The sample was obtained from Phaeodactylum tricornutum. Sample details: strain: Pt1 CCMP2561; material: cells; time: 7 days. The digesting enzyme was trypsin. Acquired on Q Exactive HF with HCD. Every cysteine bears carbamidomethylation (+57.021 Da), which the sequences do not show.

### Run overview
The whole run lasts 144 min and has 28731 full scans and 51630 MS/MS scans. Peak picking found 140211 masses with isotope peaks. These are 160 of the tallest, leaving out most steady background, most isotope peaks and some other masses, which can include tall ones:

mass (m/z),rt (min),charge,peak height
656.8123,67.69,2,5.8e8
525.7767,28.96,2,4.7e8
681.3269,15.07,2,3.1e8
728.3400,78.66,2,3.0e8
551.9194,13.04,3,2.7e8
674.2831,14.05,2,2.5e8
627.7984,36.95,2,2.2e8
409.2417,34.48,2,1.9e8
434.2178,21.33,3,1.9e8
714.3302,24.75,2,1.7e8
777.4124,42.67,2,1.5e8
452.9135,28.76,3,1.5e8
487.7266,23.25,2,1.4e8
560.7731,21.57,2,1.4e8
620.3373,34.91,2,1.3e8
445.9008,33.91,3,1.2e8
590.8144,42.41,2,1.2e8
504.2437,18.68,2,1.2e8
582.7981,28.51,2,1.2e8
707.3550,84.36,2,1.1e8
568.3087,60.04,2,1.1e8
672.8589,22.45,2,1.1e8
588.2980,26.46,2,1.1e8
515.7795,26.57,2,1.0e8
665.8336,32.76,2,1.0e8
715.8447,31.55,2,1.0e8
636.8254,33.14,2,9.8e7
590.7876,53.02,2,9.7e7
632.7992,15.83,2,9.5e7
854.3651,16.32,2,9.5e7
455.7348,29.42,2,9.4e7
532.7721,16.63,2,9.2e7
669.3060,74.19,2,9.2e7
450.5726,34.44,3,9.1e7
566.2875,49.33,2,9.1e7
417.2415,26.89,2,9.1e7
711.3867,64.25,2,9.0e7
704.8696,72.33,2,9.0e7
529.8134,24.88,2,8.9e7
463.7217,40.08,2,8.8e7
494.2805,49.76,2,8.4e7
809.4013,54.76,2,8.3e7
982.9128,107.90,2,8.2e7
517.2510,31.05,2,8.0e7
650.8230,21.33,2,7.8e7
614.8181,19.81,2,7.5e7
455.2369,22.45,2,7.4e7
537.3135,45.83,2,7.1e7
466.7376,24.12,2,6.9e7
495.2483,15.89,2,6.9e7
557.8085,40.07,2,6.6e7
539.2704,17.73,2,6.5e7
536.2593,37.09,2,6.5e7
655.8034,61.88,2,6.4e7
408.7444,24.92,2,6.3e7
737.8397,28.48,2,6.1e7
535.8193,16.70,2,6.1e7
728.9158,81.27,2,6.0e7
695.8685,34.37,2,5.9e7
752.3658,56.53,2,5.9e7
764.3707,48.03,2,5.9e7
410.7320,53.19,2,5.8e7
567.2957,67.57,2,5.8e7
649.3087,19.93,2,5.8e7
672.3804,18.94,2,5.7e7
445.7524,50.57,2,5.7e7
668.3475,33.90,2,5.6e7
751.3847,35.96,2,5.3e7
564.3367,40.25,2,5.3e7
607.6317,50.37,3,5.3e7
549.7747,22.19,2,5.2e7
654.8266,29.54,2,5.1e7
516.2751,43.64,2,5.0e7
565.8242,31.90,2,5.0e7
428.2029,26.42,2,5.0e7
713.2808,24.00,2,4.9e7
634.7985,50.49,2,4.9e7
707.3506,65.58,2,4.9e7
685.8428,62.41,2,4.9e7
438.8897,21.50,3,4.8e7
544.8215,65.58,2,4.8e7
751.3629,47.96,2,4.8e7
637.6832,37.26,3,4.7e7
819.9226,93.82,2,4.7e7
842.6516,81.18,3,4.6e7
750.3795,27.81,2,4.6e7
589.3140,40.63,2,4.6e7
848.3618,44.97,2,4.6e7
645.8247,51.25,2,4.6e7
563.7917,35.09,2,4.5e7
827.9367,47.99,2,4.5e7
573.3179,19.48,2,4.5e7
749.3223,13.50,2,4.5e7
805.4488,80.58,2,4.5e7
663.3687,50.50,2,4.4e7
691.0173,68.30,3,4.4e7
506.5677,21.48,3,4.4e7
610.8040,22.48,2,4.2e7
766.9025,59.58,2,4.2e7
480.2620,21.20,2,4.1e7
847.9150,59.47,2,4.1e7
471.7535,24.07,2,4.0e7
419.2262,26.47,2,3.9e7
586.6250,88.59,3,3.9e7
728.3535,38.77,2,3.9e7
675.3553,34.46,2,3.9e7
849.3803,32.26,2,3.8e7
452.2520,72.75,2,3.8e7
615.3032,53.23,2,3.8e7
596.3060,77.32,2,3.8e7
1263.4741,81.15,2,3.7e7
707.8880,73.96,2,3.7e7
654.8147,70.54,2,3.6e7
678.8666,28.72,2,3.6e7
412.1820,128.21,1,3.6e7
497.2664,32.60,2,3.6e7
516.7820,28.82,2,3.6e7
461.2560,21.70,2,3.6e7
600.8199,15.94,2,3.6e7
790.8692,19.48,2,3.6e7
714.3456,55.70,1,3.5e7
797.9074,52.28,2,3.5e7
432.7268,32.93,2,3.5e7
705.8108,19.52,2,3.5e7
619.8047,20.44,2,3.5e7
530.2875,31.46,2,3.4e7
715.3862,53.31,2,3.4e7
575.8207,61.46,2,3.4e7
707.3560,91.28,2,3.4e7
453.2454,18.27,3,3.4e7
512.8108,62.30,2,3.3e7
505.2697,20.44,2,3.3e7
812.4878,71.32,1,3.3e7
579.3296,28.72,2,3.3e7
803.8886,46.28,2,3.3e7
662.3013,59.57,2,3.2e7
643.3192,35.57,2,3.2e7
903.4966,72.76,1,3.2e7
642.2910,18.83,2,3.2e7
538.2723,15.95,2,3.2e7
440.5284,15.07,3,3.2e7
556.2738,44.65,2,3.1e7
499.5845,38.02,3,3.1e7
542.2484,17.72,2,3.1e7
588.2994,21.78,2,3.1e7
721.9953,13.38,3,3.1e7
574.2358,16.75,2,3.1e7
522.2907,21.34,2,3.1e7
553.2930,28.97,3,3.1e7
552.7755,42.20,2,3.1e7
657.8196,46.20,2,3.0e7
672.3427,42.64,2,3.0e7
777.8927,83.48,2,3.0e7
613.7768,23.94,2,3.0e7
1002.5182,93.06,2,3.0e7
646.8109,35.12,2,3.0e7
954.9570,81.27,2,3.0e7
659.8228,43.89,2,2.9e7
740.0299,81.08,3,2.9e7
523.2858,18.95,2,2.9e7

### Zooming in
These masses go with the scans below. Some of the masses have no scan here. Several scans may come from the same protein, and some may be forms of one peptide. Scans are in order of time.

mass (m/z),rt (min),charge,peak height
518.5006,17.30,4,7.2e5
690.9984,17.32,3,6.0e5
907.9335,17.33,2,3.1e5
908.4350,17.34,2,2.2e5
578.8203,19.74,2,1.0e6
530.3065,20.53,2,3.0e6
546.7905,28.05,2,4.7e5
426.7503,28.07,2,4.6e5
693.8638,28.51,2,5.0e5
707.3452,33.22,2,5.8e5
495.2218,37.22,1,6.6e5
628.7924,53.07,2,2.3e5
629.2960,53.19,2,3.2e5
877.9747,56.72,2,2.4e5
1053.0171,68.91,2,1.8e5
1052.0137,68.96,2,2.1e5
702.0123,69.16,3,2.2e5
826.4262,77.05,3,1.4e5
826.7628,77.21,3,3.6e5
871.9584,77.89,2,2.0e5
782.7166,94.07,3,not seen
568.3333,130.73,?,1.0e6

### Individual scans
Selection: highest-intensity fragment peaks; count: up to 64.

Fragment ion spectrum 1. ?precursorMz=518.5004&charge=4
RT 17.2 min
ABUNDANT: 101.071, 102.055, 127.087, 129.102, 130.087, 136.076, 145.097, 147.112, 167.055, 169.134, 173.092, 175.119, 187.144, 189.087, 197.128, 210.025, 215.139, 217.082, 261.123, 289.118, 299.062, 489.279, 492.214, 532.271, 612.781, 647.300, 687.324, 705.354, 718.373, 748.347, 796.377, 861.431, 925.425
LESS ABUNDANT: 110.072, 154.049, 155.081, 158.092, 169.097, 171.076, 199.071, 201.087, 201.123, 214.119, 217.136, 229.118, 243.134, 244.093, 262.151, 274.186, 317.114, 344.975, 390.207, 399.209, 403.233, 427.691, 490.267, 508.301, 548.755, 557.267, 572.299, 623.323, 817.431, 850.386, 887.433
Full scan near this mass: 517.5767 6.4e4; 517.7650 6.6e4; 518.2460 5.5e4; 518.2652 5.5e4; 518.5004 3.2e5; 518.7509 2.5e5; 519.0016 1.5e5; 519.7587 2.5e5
Peak assignments: 175.119 -> y1 +R | 262.151 -> y2 +S | 390.207 -> y3 +Q | 489.279 -> y4 +V | 705.354 -> y6 +SE | 427.691 -> b7^2 | 492.214 -> b8^2 +E | 548.755 -> b9^2 +L | 612.781 -> b10^2 +Q | 158.092 -> y1-NH3 | 101.071 -> Q immonium | 102.055 -> E immonium | 110.072 -> H immonium
Best candidate: TRDDHTQELQAASEVQSR
Confidence: 99%
Source protein: Uncharacterized protein (PTTT1_LOCUS34342, A0A8J9TRV5)

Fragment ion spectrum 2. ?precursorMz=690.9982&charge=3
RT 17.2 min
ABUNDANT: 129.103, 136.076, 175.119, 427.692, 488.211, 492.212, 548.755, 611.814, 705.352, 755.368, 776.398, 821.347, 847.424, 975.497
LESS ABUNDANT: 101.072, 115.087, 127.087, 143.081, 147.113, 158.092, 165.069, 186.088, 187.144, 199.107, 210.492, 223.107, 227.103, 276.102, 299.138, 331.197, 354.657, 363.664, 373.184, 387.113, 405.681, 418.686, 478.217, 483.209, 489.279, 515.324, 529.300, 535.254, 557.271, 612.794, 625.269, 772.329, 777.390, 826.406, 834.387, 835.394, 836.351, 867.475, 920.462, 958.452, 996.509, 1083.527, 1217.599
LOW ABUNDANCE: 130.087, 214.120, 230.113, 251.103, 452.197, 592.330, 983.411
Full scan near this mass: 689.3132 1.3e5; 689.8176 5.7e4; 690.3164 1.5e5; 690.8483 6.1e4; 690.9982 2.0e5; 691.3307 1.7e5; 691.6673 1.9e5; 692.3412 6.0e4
Same neutral mass as scan 1, in a different charge state and at about the same time. Recurring here: scan 1's b7^2, b8^2, b9^2, b10^2, y1, y4 and y6.
Peak assignments: 175.119 -> y1 +R | 489.279 -> y4 +VQS | 705.352 -> y6 +SE | 776.398 -> y7 +A | 847.424 -> y8 +A | 975.497 -> y9 +Q | 1217.599 -> y11 +EL | 373.184 -> b3 +TRD | 488.211 -> b4 +D | 625.269 -> b5 +H | 363.664 -> b6^2 +T | 427.692 -> b7^2 +Q | 983.411 -> b8 +E | 492.212 -> b8^2 | 548.755 -> b9^2 +L | 612.794 -> b10^2 +Q | 158.092 -> y1-NH3 | 958.452 -> y9-NH3 | 354.657 -> b6-H2O^2 | 418.686 -> b7-H2O^2 | 483.209 -> b8-H2O^2 | 115.087 -> int AA-CO | 143.081 -> int AA | 230.113 -> int TQ | 101.072 -> Q immonium
Best candidate: TRDDHTQELQAASEVQSR
Confidence: 99%
Source protein: Uncharacterized protein (PTTT1_LOCUS34342, A0A8J9TRV5)

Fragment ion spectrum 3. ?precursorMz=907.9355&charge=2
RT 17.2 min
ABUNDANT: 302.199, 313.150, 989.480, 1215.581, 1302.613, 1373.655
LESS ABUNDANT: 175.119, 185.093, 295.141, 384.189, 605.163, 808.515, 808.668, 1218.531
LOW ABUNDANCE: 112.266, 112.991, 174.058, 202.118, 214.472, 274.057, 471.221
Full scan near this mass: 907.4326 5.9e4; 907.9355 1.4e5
Peak assignments: 175.119 -> y1 +R | 989.480 -> y9 | 1215.581 -> y11 +PE | 1302.613 -> y12 +S | 1373.655 -> y13 +A | 313.150 -> b4 | 295.141 -> b4-H2O | 185.093 -> int PS | 384.189 -> int APSQ | 471.221 -> int PSQAS
Best candidate: GAPSQASPEPVETTESAR with an M+1 precursor
Confidence: 90%
Source protein: Uncharacterized protein (PTTT1_LOCUS34342, A0A8J9TRV5)

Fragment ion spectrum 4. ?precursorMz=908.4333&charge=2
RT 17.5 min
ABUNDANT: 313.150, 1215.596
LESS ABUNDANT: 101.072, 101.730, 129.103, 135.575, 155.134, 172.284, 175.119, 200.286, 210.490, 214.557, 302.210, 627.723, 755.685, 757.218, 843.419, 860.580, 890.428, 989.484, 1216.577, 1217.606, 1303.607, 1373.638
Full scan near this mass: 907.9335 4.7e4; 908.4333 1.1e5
Peak assignments: 175.119 -> y1 +R | 989.484 -> y9 | 1215.596 -> y11 +PE | 1373.638 -> y13 +AS | 843.419 -> y16^2 +PSQ | 313.150 -> b4 | 101.072 -> a2
Best candidate: GAPSQASPEPVETTESAR with an M+2 precursor
Confidence: 90%
Source protein: Uncharacterized protein (PTTT1_LOCUS34342, A0A8J9TRV5)

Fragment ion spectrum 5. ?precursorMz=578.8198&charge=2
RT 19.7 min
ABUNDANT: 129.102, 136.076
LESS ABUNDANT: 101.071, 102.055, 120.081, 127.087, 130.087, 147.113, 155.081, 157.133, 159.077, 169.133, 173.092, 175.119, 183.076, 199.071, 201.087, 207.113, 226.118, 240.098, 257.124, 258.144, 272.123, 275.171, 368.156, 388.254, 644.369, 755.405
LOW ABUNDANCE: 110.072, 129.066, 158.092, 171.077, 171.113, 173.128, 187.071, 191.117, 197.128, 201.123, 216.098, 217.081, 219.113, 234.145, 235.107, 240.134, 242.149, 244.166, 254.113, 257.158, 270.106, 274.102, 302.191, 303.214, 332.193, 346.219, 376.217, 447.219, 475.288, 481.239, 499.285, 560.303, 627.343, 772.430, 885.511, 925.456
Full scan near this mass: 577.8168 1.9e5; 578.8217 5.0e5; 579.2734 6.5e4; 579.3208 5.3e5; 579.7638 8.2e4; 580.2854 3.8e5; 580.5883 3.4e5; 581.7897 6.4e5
Peak assignments: 147.113 -> y1 +K | 275.171 -> y2 +Q | 388.254 -> y3 +L | 644.369 -> y5 +QQ | 772.430 -> y6 +Q | 885.511 -> y7 +L | 201.087 -> b2 +EA | 272.123 -> b3 +A | 129.102 -> y1-H2O | 130.087 -> y1-NH3 | 257.158 -> y2-H2O | 258.144 -> y2-NH3 | 499.285 -> y4-NH3 | 627.343 -> y5-NH3 | 755.405 -> y6-NH3 | 183.076 -> b2-H2O | 254.113 -> b3-H2O | 102.055 -> a1 | 173.092 -> a2 | 101.071 -> Q immonium
Best candidate: EAALQQQLQK
Confidence: 99%
Source protein: Uncharacterized protein (PTTT1_LOCUS34342, A0A8J9TRV5)

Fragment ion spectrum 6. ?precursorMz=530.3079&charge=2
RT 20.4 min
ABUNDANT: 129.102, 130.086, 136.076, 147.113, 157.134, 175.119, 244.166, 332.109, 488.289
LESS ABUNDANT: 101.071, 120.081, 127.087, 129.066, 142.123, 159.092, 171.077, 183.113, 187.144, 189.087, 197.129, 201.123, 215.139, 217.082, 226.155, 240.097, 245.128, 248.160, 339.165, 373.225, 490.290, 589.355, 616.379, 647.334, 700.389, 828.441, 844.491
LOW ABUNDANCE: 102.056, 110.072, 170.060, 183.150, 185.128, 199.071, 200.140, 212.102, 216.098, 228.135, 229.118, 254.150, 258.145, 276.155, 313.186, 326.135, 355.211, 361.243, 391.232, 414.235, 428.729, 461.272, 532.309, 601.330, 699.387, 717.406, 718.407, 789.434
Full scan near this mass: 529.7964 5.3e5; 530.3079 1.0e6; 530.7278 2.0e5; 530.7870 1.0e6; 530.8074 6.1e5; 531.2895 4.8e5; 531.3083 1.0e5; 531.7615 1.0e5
Peak assignments: 147.113 -> y1 +K | 248.160 -> y2 +T | 361.243 -> y3 +L | 490.290 -> y4 +E | 589.355 -> y5 +V | 717.406 -> y6 +Q | 215.139 -> b2 +LT | 129.102 -> y1-H2O | 130.086 -> y1-NH3 | 700.389 -> y6-NH3 | 828.441 -> y7-NH3 | 414.235 -> y7-H2O^2 | 197.129 -> b2-H2O | 187.144 -> a2 | 101.071 -> Q immonium | 102.056 -> E immonium
Best candidate: LTQQVELTK
Confidence: 99%
Source protein: Uncharacterized protein (PTTT1_LOCUS34342, A0A8J9TRV5)

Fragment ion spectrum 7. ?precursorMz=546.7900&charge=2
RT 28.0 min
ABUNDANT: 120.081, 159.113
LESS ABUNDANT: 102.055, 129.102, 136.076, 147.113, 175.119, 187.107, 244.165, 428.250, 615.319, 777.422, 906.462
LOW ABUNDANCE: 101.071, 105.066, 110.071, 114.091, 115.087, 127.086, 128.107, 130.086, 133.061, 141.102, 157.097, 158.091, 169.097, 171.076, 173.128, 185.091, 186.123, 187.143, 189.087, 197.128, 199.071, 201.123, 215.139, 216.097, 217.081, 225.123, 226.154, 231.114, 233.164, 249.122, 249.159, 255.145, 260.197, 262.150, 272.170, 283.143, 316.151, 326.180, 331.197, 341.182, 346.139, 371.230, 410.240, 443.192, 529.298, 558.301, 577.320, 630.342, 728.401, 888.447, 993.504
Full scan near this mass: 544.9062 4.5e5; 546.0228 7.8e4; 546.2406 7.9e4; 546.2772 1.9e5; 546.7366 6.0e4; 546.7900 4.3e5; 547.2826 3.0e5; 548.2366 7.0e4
Peak assignments: 147.113 -> y1 +K | 260.197 -> y2 +L | 577.320 -> y5 +STE | 777.422 -> y7 +SL | 906.462 -> y8 +E | 993.504 -> y9 +S | 187.107 -> b2 +VS | 316.151 -> b3 +E | 129.102 -> y1-H2O | 130.086 -> y1-NH3 | 371.230 -> y3-H2O | 169.097 -> b2-H2O | 159.113 -> a2 | 102.055 -> E immonium
Best candidate: VSESLSTELK
Confidence: 99%
Source protein: Uncharacterized protein (PTTT1_LOCUS34342, A0A8J9TRV5)
Another precursor seems to contribute: SVEFTTPSPK, charge 2, m/z 546.78; its peaks: 244.165 -> y2 | 331.197 -> y3 | 428.250 -> y4 | 529.298 -> y5 | 630.342 -> y6

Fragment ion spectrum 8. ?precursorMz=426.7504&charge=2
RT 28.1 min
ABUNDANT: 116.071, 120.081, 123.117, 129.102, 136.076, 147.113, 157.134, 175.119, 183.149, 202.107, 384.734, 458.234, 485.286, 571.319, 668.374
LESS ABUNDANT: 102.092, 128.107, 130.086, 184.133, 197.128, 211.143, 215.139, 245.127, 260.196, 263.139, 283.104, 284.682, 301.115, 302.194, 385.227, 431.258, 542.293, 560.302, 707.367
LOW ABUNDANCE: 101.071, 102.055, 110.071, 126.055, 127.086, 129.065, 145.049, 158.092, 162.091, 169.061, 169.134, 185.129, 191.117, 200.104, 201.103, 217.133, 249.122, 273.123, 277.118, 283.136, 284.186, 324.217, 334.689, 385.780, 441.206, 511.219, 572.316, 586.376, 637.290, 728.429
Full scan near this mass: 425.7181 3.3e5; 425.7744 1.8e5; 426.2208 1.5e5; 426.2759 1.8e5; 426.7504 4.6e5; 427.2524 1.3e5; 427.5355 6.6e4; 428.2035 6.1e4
Peak assignments: 175.119 -> y1 +R | 458.234 -> y4 +GPE | 571.319 -> y5 +I | 668.374 -> y6 +P | 334.689 -> y6^2 | 185.129 -> b2 +AL | 158.092 -> y1-NH3 | 441.206 -> y4-NH3 | 157.134 -> a2 | 102.055 -> E immonium
Best candidate: ALPIGPER
Confidence: 90%
Source protein: Uncharacterized protein (PTTT1_LOCUS34342, A0A8J9TRV5)

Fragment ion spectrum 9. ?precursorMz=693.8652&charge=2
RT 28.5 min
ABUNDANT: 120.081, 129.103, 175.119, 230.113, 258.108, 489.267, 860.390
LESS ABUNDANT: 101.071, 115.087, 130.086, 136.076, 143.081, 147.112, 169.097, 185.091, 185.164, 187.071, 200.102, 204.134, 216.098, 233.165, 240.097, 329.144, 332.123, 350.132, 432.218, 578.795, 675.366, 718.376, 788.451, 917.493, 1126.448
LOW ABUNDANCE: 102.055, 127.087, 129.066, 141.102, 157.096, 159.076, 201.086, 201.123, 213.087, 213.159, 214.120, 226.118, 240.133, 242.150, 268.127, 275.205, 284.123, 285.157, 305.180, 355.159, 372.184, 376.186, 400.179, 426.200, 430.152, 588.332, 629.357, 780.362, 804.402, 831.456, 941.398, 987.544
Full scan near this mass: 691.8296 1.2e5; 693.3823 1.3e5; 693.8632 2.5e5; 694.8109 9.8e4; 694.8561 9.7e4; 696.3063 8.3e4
Peak assignments: 147.112 -> y1 +K | 204.134 -> y2 +G | 305.180 -> y3 +T | 489.267 -> y5 +PS | 588.332 -> y6 +V | 675.366 -> y7 +S | 788.451 -> y8 +L | 987.544 -> y10 +AQ | 143.081 -> b2 +AA | 258.108 -> b3 +D | 329.144 -> b4 +A | 400.179 -> b5 +A | 129.103 -> y1-H2O | 130.086 -> y1-NH3 | 240.097 -> b3-H2O | 115.087 -> a2 | 230.113 -> a3 | 372.184 -> a5 | 214.120 -> int AAA | 101.071 -> Q immonium
Best candidate: AADAAAQLSVPSTGK
Confidence: 99%
Source protein: Ubiquitin fusion degradation protein (hUfd1, B7FTW2)

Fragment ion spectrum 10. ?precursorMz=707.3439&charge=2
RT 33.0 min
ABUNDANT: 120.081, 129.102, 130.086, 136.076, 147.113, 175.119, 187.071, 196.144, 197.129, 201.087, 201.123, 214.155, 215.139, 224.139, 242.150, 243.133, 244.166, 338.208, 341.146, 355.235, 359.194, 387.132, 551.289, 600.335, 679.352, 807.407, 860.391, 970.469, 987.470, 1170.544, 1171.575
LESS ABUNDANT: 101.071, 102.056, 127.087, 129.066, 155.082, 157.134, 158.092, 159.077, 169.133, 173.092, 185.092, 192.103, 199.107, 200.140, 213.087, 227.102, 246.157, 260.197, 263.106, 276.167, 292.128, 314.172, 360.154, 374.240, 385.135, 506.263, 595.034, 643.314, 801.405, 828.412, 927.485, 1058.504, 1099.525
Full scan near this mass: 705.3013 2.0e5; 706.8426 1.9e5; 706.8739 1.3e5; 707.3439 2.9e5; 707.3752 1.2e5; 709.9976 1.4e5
Peak assignments: 175.119 -> y1 +R | 276.167 -> y2 +T | 551.289 -> y4 +FQ | 679.352 -> y5 +Q | 807.407 -> y6 +Q | 970.469 -> y7 +Y | 1099.525 -> y8 +E | 1170.544 -> y9 +A | 243.133 -> b2 +LE | 314.172 -> b3 +A | 158.092 -> y1-NH3 | 215.139 -> a2 | 101.071 -> Q immonium | 102.056 -> E immonium | 120.081 -> F immonium | 136.076 -> Y immonium
Best candidate: LEAEYQQFQTR with an M+1 precursor
Confidence: 99%
Source protein: Uncharacterized protein (PTTT1_LOCUS34342, A0A8J9TRV5)

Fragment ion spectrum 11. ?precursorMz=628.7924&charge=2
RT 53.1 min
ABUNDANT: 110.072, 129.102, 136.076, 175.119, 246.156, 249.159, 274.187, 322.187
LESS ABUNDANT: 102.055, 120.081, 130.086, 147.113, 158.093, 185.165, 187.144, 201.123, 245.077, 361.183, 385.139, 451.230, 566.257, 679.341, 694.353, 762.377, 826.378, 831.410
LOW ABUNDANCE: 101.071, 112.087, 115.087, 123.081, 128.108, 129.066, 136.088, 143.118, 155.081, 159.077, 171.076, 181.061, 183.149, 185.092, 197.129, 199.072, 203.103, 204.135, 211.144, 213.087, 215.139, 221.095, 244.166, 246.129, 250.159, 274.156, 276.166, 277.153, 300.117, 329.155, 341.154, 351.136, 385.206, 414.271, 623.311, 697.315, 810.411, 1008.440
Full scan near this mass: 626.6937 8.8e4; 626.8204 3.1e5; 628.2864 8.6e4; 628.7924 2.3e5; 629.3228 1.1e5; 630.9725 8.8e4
Peak assignments: 175.119 -> y1 +R | 322.187 -> y2 +F | 451.230 -> y3 +E | 566.257 -> y4 +D | 679.341 -> y5 +I | 826.378 -> y6 +M[+15.9949] | 158.093 -> y1-NH3 | 762.377 -> y6-CH4SO | 199.072 -> b2-H2O | 300.117 -> b3-H2O | 102.055 -> a1 | 112.087 -> R-NH3 immonium | 120.081 -> F immonium
Best candidate: ESTLM[+15.9949]IDEFR
Confidence: 95%
Source protein: Uncharacterized protein (PTTT1_LOCUS34342, A0A8J9TRV5)

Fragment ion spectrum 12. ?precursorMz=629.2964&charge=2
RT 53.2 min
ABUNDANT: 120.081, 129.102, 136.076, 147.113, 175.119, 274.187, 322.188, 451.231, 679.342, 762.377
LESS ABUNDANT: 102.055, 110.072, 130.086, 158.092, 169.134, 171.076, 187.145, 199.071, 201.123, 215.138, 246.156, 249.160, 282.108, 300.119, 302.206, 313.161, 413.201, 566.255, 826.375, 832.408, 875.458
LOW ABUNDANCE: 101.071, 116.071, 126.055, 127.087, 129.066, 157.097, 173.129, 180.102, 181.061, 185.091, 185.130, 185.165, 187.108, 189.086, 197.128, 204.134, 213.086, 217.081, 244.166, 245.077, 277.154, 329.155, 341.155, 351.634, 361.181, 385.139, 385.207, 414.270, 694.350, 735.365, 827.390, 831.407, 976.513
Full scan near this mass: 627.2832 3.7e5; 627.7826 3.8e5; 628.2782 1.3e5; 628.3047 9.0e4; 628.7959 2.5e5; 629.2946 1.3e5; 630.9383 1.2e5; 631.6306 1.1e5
Peak assignments: 175.119 -> y1 +R | 322.188 -> y2 +F | 451.231 -> y3 +E | 566.255 -> y4 +D | 679.342 -> y5 +I | 826.375 -> y6 +M[+15.9949] | 217.081 -> b2 +ES | 158.092 -> y1-NH3 | 762.377 -> y6-CH4SO | 875.458 -> y7-CH4SO | 976.513 -> y8-CH4SO | 199.071 -> b2-H2O | 300.119 -> b3-H2O | 413.201 -> b4-H2O | 102.055 -> a1 | 189.086 -> a2 | 120.081 -> F immonium
Best candidate: ESTLM[+15.9949]IDEFR with an M+1 precursor
Confidence: 99%
Source protein: Uncharacterized protein (PTTT1_LOCUS34342, A0A8J9TRV5)

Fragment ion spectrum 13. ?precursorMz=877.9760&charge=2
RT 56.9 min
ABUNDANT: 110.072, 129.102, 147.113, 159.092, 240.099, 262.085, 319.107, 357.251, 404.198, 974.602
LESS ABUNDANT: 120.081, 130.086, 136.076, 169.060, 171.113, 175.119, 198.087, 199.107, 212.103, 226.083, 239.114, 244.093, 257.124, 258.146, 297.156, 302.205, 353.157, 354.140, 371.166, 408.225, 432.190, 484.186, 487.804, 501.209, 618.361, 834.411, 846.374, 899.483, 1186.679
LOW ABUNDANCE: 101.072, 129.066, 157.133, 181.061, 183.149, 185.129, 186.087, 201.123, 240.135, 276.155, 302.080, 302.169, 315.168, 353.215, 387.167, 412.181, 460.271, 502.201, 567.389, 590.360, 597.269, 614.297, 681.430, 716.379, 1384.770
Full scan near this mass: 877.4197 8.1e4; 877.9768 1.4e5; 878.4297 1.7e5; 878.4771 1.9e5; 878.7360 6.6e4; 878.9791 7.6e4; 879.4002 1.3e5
Peak assignments: 147.113 -> y1 +K | 357.251 -> y3 +PI | 567.389 -> y5 +PL | 681.430 -> y6 +N | 974.602 -> y9 +PPV | 487.804 -> y9^2 | 1186.679 -> y11 +PD | 1384.770 -> y13 +PT | 257.124 -> b2 +QQ | 371.166 -> b3 +N | 129.102 -> y1-H2O | 130.086 -> y1-NH3 | 239.114 -> b2-H2O | 240.099 -> b2-NH3 | 353.157 -> b3-H2O | 354.140 -> b3-NH3 | 101.072 -> a1 | 408.225 -> int PPVN | 618.361 -> int PPVNPL
Best candidate: QQNPTPDPPVNPLPIK
Confidence: 99%
Source protein: Uncharacterized protein (PTTT1_LOCUS34342, A0A8J9TRV5)

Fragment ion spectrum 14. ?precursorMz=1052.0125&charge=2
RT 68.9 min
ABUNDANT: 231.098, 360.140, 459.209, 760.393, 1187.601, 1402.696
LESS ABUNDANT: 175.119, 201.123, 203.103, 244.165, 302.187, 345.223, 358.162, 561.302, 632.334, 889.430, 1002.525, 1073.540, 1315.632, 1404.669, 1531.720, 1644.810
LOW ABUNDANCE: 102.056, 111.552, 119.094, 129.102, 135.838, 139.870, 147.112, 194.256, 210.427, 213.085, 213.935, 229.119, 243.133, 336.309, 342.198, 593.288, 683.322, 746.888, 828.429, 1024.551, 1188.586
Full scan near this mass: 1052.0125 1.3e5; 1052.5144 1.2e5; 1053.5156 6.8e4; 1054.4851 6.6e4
Peak assignments: 175.119 -> y1 +R | 345.223 -> y3 +GL | 561.302 -> y5 +SE | 632.334 -> y6 +A | 760.393 -> y7 +Q | 889.430 -> y8 +E | 1002.525 -> y9 +L | 1073.540 -> y10 +A | 1187.601 -> y11 +N | 1402.696 -> y13 +SQ | 1531.720 -> y14 +E | 1644.810 -> y15 +L | 231.098 -> b2 +TE | 360.140 -> b3 +E | 459.209 -> b4 +V | 213.085 -> b2-H2O | 683.322 -> b6-H2O | 203.103 -> a2 | 201.123 -> int EV-CO | 229.119 -> int EV | 243.133 -> int LE | 358.162 -> int EEV | 102.056 -> E immonium
Best candidate: TEEVLESQNALEQASEGLR
Confidence: 99%
Source protein: Uncharacterized protein (PTTT1_LOCUS34342, A0A8J9TRV5)

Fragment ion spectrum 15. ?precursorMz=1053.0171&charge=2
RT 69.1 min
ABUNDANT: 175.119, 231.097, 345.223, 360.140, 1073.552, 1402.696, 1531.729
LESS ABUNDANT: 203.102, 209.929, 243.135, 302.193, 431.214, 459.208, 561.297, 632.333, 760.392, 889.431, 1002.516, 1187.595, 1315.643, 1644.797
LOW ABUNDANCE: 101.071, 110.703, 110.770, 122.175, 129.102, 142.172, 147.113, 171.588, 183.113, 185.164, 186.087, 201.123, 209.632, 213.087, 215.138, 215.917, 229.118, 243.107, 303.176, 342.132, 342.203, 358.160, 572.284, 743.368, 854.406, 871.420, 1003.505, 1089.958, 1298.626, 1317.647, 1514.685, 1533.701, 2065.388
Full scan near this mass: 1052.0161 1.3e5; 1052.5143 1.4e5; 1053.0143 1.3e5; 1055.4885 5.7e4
Peak assignments: 175.119 -> y1 +R | 345.223 -> y3 +GL | 561.297 -> y5 +SE | 632.333 -> y6 +A | 760.392 -> y7 +Q | 889.431 -> y8 +E | 1002.516 -> y9 +L | 1073.552 -> y10 +A | 1187.595 -> y11 +N | 1315.643 -> y12 +Q | 1402.696 -> y13 +S | 1531.729 -> y14 +E | 1644.797 -> y15 +L | 231.097 -> b2 +TE | 360.140 -> b3 +E | 459.208 -> b4 +V | 572.284 -> b5 +L | 743.368 -> y7-NH3 | 871.420 -> y8-H2O | 1298.626 -> y12-NH3 | 1514.685 -> y14-NH3 | 213.087 -> b2-H2O | 342.132 -> b3-H2O | 203.102 -> a2 | 431.214 -> a4 | 186.087 -> int NA | 201.123 -> int EV-CO | 215.138 -> int LE-CO | 229.118 -> int EV | 243.107 -> int QN | 243.135 -> int LE | 342.203 -> int EVL | 358.160 -> int EEV | 101.071 -> Q immonium
Best candidate: TEEVLESQNALEQASEGLR with an M+2 precursor
Confidence: 99%
Source protein: Uncharacterized protein (PTTT1_LOCUS34342, A0A8J9TRV5)

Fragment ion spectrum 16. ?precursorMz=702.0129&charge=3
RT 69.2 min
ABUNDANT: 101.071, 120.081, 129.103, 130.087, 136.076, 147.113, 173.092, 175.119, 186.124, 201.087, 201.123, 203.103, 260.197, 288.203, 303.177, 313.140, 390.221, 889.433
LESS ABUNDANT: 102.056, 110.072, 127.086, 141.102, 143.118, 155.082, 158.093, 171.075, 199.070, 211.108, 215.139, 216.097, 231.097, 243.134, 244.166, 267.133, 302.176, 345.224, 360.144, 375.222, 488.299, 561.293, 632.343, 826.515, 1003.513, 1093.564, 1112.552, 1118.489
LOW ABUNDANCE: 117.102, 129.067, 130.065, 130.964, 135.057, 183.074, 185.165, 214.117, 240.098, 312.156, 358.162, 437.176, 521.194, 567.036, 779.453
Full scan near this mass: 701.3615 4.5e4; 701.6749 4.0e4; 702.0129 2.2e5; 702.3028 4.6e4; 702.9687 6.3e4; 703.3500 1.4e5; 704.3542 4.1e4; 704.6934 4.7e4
Peak assignments: 175.119 -> y1 +R | 288.203 -> y2 +L | 345.224 -> y3 +G | 561.293 -> y5 +SE | 632.343 -> y6 +A | 889.433 -> y8 +EQ | 231.097 -> b2 +TE | 360.144 -> b3 +E | 158.093 -> y1-NH3 | 203.103 -> a2 | 358.162 -> int EEV | 101.071 -> Q immonium | 102.056 -> E immonium
Best candidate: TEEVLESQNALEQASEGLR with an M+1 precursor
Confidence: 90%
Source protein: Uncharacterized protein (PTTT1_LOCUS34342, A0A8J9TRV5)

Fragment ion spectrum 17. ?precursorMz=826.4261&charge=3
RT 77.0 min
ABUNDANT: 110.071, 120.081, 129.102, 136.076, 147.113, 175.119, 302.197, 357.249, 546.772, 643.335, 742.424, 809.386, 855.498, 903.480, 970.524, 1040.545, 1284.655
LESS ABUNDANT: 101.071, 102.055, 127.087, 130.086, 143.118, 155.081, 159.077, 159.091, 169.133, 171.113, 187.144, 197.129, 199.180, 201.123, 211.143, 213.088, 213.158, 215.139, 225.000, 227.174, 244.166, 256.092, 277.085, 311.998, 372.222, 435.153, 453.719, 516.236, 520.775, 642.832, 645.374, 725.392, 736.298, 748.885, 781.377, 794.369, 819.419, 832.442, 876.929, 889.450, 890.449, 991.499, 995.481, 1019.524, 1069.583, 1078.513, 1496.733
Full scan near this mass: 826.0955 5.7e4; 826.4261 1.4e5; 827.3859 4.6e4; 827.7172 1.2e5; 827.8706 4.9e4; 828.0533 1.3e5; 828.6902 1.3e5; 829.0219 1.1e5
Peak assignments: 175.119 -> y1 +R | 645.374 -> y5 | 742.424 -> y6 +P | 855.498 -> y7 +L | 970.524 -> y8 +D | 1069.583 -> y9 +V | 809.386 -> b8 | 453.719 -> b9^2 +P | 1019.524 -> b10 +L | 725.392 -> y6-NH3 | 101.071 -> Q immonium | 102.055 -> E immonium | 110.071 -> H immonium
Best candidate: VHDETLGGPLSTEAVDLPTLQQR with an M+1 precursor
Confidence: 90%
Source protein: Uncharacterized protein (PTTT1_LOCUS34342, A0A8J9TRV5)

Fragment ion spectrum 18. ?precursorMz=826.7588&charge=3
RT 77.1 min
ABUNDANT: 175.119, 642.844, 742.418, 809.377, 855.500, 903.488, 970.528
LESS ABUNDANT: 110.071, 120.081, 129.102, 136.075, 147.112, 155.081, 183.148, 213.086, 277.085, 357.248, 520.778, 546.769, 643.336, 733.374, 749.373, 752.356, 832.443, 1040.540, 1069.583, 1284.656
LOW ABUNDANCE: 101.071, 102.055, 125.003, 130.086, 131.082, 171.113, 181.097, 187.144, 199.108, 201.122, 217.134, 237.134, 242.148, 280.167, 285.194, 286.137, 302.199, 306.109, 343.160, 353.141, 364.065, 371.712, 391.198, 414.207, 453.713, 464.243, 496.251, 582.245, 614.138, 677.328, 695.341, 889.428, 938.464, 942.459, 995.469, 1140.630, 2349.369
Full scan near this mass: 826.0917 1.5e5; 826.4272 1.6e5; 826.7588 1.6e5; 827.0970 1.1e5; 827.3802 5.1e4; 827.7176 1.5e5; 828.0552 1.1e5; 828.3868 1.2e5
Peak assignments: 175.119 -> y1 +R | 742.418 -> y6 | 371.712 -> y6^2 | 855.500 -> y7 +L | 970.528 -> y8 +D | 1069.583 -> y9 +V | 1140.630 -> y10 +A | 237.134 -> b2 +VH | 582.245 -> b5 +DET | 695.341 -> b6 +L | 752.356 -> b7 +G | 809.377 -> b8 +G | 453.713 -> b9^2 +P | 414.207 -> y3-NH3 | 677.328 -> b6-H2O | 286.137 -> int AVD | 101.071 -> Q immonium | 102.055 -> E immonium | 110.071 -> H immonium
Best candidate: VHDETLGGPLSTEAVDLPTLQQR with an M+2 precursor
Confidence: 99%
Source protein: Uncharacterized protein (PTTT1_LOCUS34342, A0A8J9TRV5)

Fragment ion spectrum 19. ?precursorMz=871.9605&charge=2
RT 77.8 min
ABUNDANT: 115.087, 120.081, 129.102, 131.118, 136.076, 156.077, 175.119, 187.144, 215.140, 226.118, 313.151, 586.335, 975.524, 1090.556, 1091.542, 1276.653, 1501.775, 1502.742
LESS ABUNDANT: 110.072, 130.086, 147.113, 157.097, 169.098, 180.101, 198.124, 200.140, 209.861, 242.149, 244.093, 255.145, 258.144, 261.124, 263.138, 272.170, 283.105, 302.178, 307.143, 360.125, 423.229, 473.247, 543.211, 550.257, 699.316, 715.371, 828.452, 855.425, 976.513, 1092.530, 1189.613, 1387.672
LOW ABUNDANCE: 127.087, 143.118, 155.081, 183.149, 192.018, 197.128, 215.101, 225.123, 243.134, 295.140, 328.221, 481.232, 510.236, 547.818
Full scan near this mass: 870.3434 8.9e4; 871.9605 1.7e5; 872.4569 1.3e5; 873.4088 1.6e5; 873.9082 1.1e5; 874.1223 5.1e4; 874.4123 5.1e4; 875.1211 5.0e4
Peak assignments: 175.119 -> y1 +R | 272.170 -> y2 +P | 473.247 -> y4 +SN | 586.335 -> y5 +I | 715.371 -> y6 +E | 828.452 -> y7 +L | 975.524 -> y8 +F | 1090.556 -> y9 +D | 1189.613 -> y10 +V | 1276.653 -> y11 +S | 1501.775 -> y13 +PQ | 242.149 -> b2 +LQ | 255.145 -> y2-NH3 | 1387.672 -> y12-NH3 | 225.123 -> b2-NH3 | 295.140 -> int PQS-H2O | 313.151 -> int PQS | 120.081 -> F immonium
Best candidate: LQPQSVDFLEISNPR
Confidence: 99%
Source protein: Ubiquitin fusion degradation protein (hUfd1, B7FTW2)

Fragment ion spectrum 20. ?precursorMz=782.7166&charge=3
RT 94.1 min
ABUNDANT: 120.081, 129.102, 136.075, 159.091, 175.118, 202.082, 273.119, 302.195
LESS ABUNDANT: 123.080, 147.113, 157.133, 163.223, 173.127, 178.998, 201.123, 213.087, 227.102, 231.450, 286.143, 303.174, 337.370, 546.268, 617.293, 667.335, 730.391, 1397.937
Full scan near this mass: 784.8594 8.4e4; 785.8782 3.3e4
Peak assignments: 175.118 -> y1 +R | 303.174 -> y3 +GA | 546.268 -> y6 +AGD | 617.293 -> y7 +A | 730.391 -> y8 +L | 202.082 -> b2 +NS | 273.119 -> b3 +A | 227.102 -> int PE | 136.075 -> Y immonium | 159.091 -> W immonium
Best candidate: NSAIPEAAPEVDYWALAAGDGAR with an M+2 precursor
Confidence: 90%
Source protein: Ubiquitin fusion degradation protein (hUfd1, B7FTW2)

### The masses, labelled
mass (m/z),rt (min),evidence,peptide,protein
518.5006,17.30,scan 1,TRDDHTQELQAASEVQSR,Uncharacterized protein (A0A8J9TRV5)
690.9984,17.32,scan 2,TRDDHTQELQAASEVQSR,Uncharacterized protein (A0A8J9TRV5)
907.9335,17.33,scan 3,GAPSQASPEPVETTESAR with an M+1 precursor,Uncharacterized protein (A0A8J9TRV5)
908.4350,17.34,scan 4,GAPSQASPEPVETTESAR with an M+2 precursor,Uncharacterized protein (A0A8J9TRV5)
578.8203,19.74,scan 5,EAALQQQLQK,Uncharacterized protein (A0A8J9TRV5)
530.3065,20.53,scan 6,LTQQVELTK,Uncharacterized protein (A0A8J9TRV5)
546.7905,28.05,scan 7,VSESLSTELK,Uncharacterized protein (A0A8J9TRV5)
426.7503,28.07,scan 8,ALPIGPER,Uncharacterized protein (A0A8J9TRV5)
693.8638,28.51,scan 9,AADAAAQLSVPSTGK,hUfd1
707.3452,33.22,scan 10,LEAEYQQFQTR with an M+1 precursor,Uncharacterized protein (A0A8J9TRV5)
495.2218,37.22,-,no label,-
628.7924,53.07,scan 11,ESTLM[+15.9949]IDEFR,Uncharacterized protein (A0A8J9TRV5)
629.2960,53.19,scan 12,ESTLM[+15.9949]IDEFR with an M+1 precursor,Uncharacterized protein (A0A8J9TRV5)
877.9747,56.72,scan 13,QQNPTPDPPVNPLPIK,Uncharacterized protein (A0A8J9TRV5)
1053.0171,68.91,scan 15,TEEVLESQNALEQASEGLR with an M+2 precursor,Uncharacterized protein (A0A8J9TRV5)
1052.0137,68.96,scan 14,TEEVLESQNALEQASEGLR,Uncharacterized protein (A0A8J9TRV5)
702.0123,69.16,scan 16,TEEVLESQNALEQASEGLR with an M+1 precursor,Uncharacterized protein (A0A8J9TRV5)
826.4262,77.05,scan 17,VHDETLGGPLSTEAVDLPTLQQR with an M+1 precursor,Uncharacterized protein (A0A8J9TRV5)
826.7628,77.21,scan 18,VHDETLGGPLSTEAVDLPTLQQR with an M+2 precursor,Uncharacterized protein (A0A8J9TRV5)
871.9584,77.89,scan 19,LQPQSVDFLEISNPR,hUfd1
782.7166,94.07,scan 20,NSAIPEAAPEVDYWALAAGDGAR with an M+2 precursor,hUfd1
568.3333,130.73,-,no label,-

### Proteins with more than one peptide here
- Scans 1, 2, 3, 4, 5, 6, 7, 8, 10, 11, 12, 13, 14, 15, 16, 17 and 18: 11 peptides of Uncharacterized protein (PTTT1_LOCUS34342, A0A8J9TRV5). These scans cover residues 10-25, 230-239, 297-315, 345-367, 397-435, 447-455, 536-545, 615-622 and 647-664 of its 713 residues.
- Scans 9, 19 and 20: 3 peptides of Ubiquitin fusion degradation protein (hUfd1, B7FTW2). These scans cover residues 122-136, 271-293 and 324-338 of its 385 residues.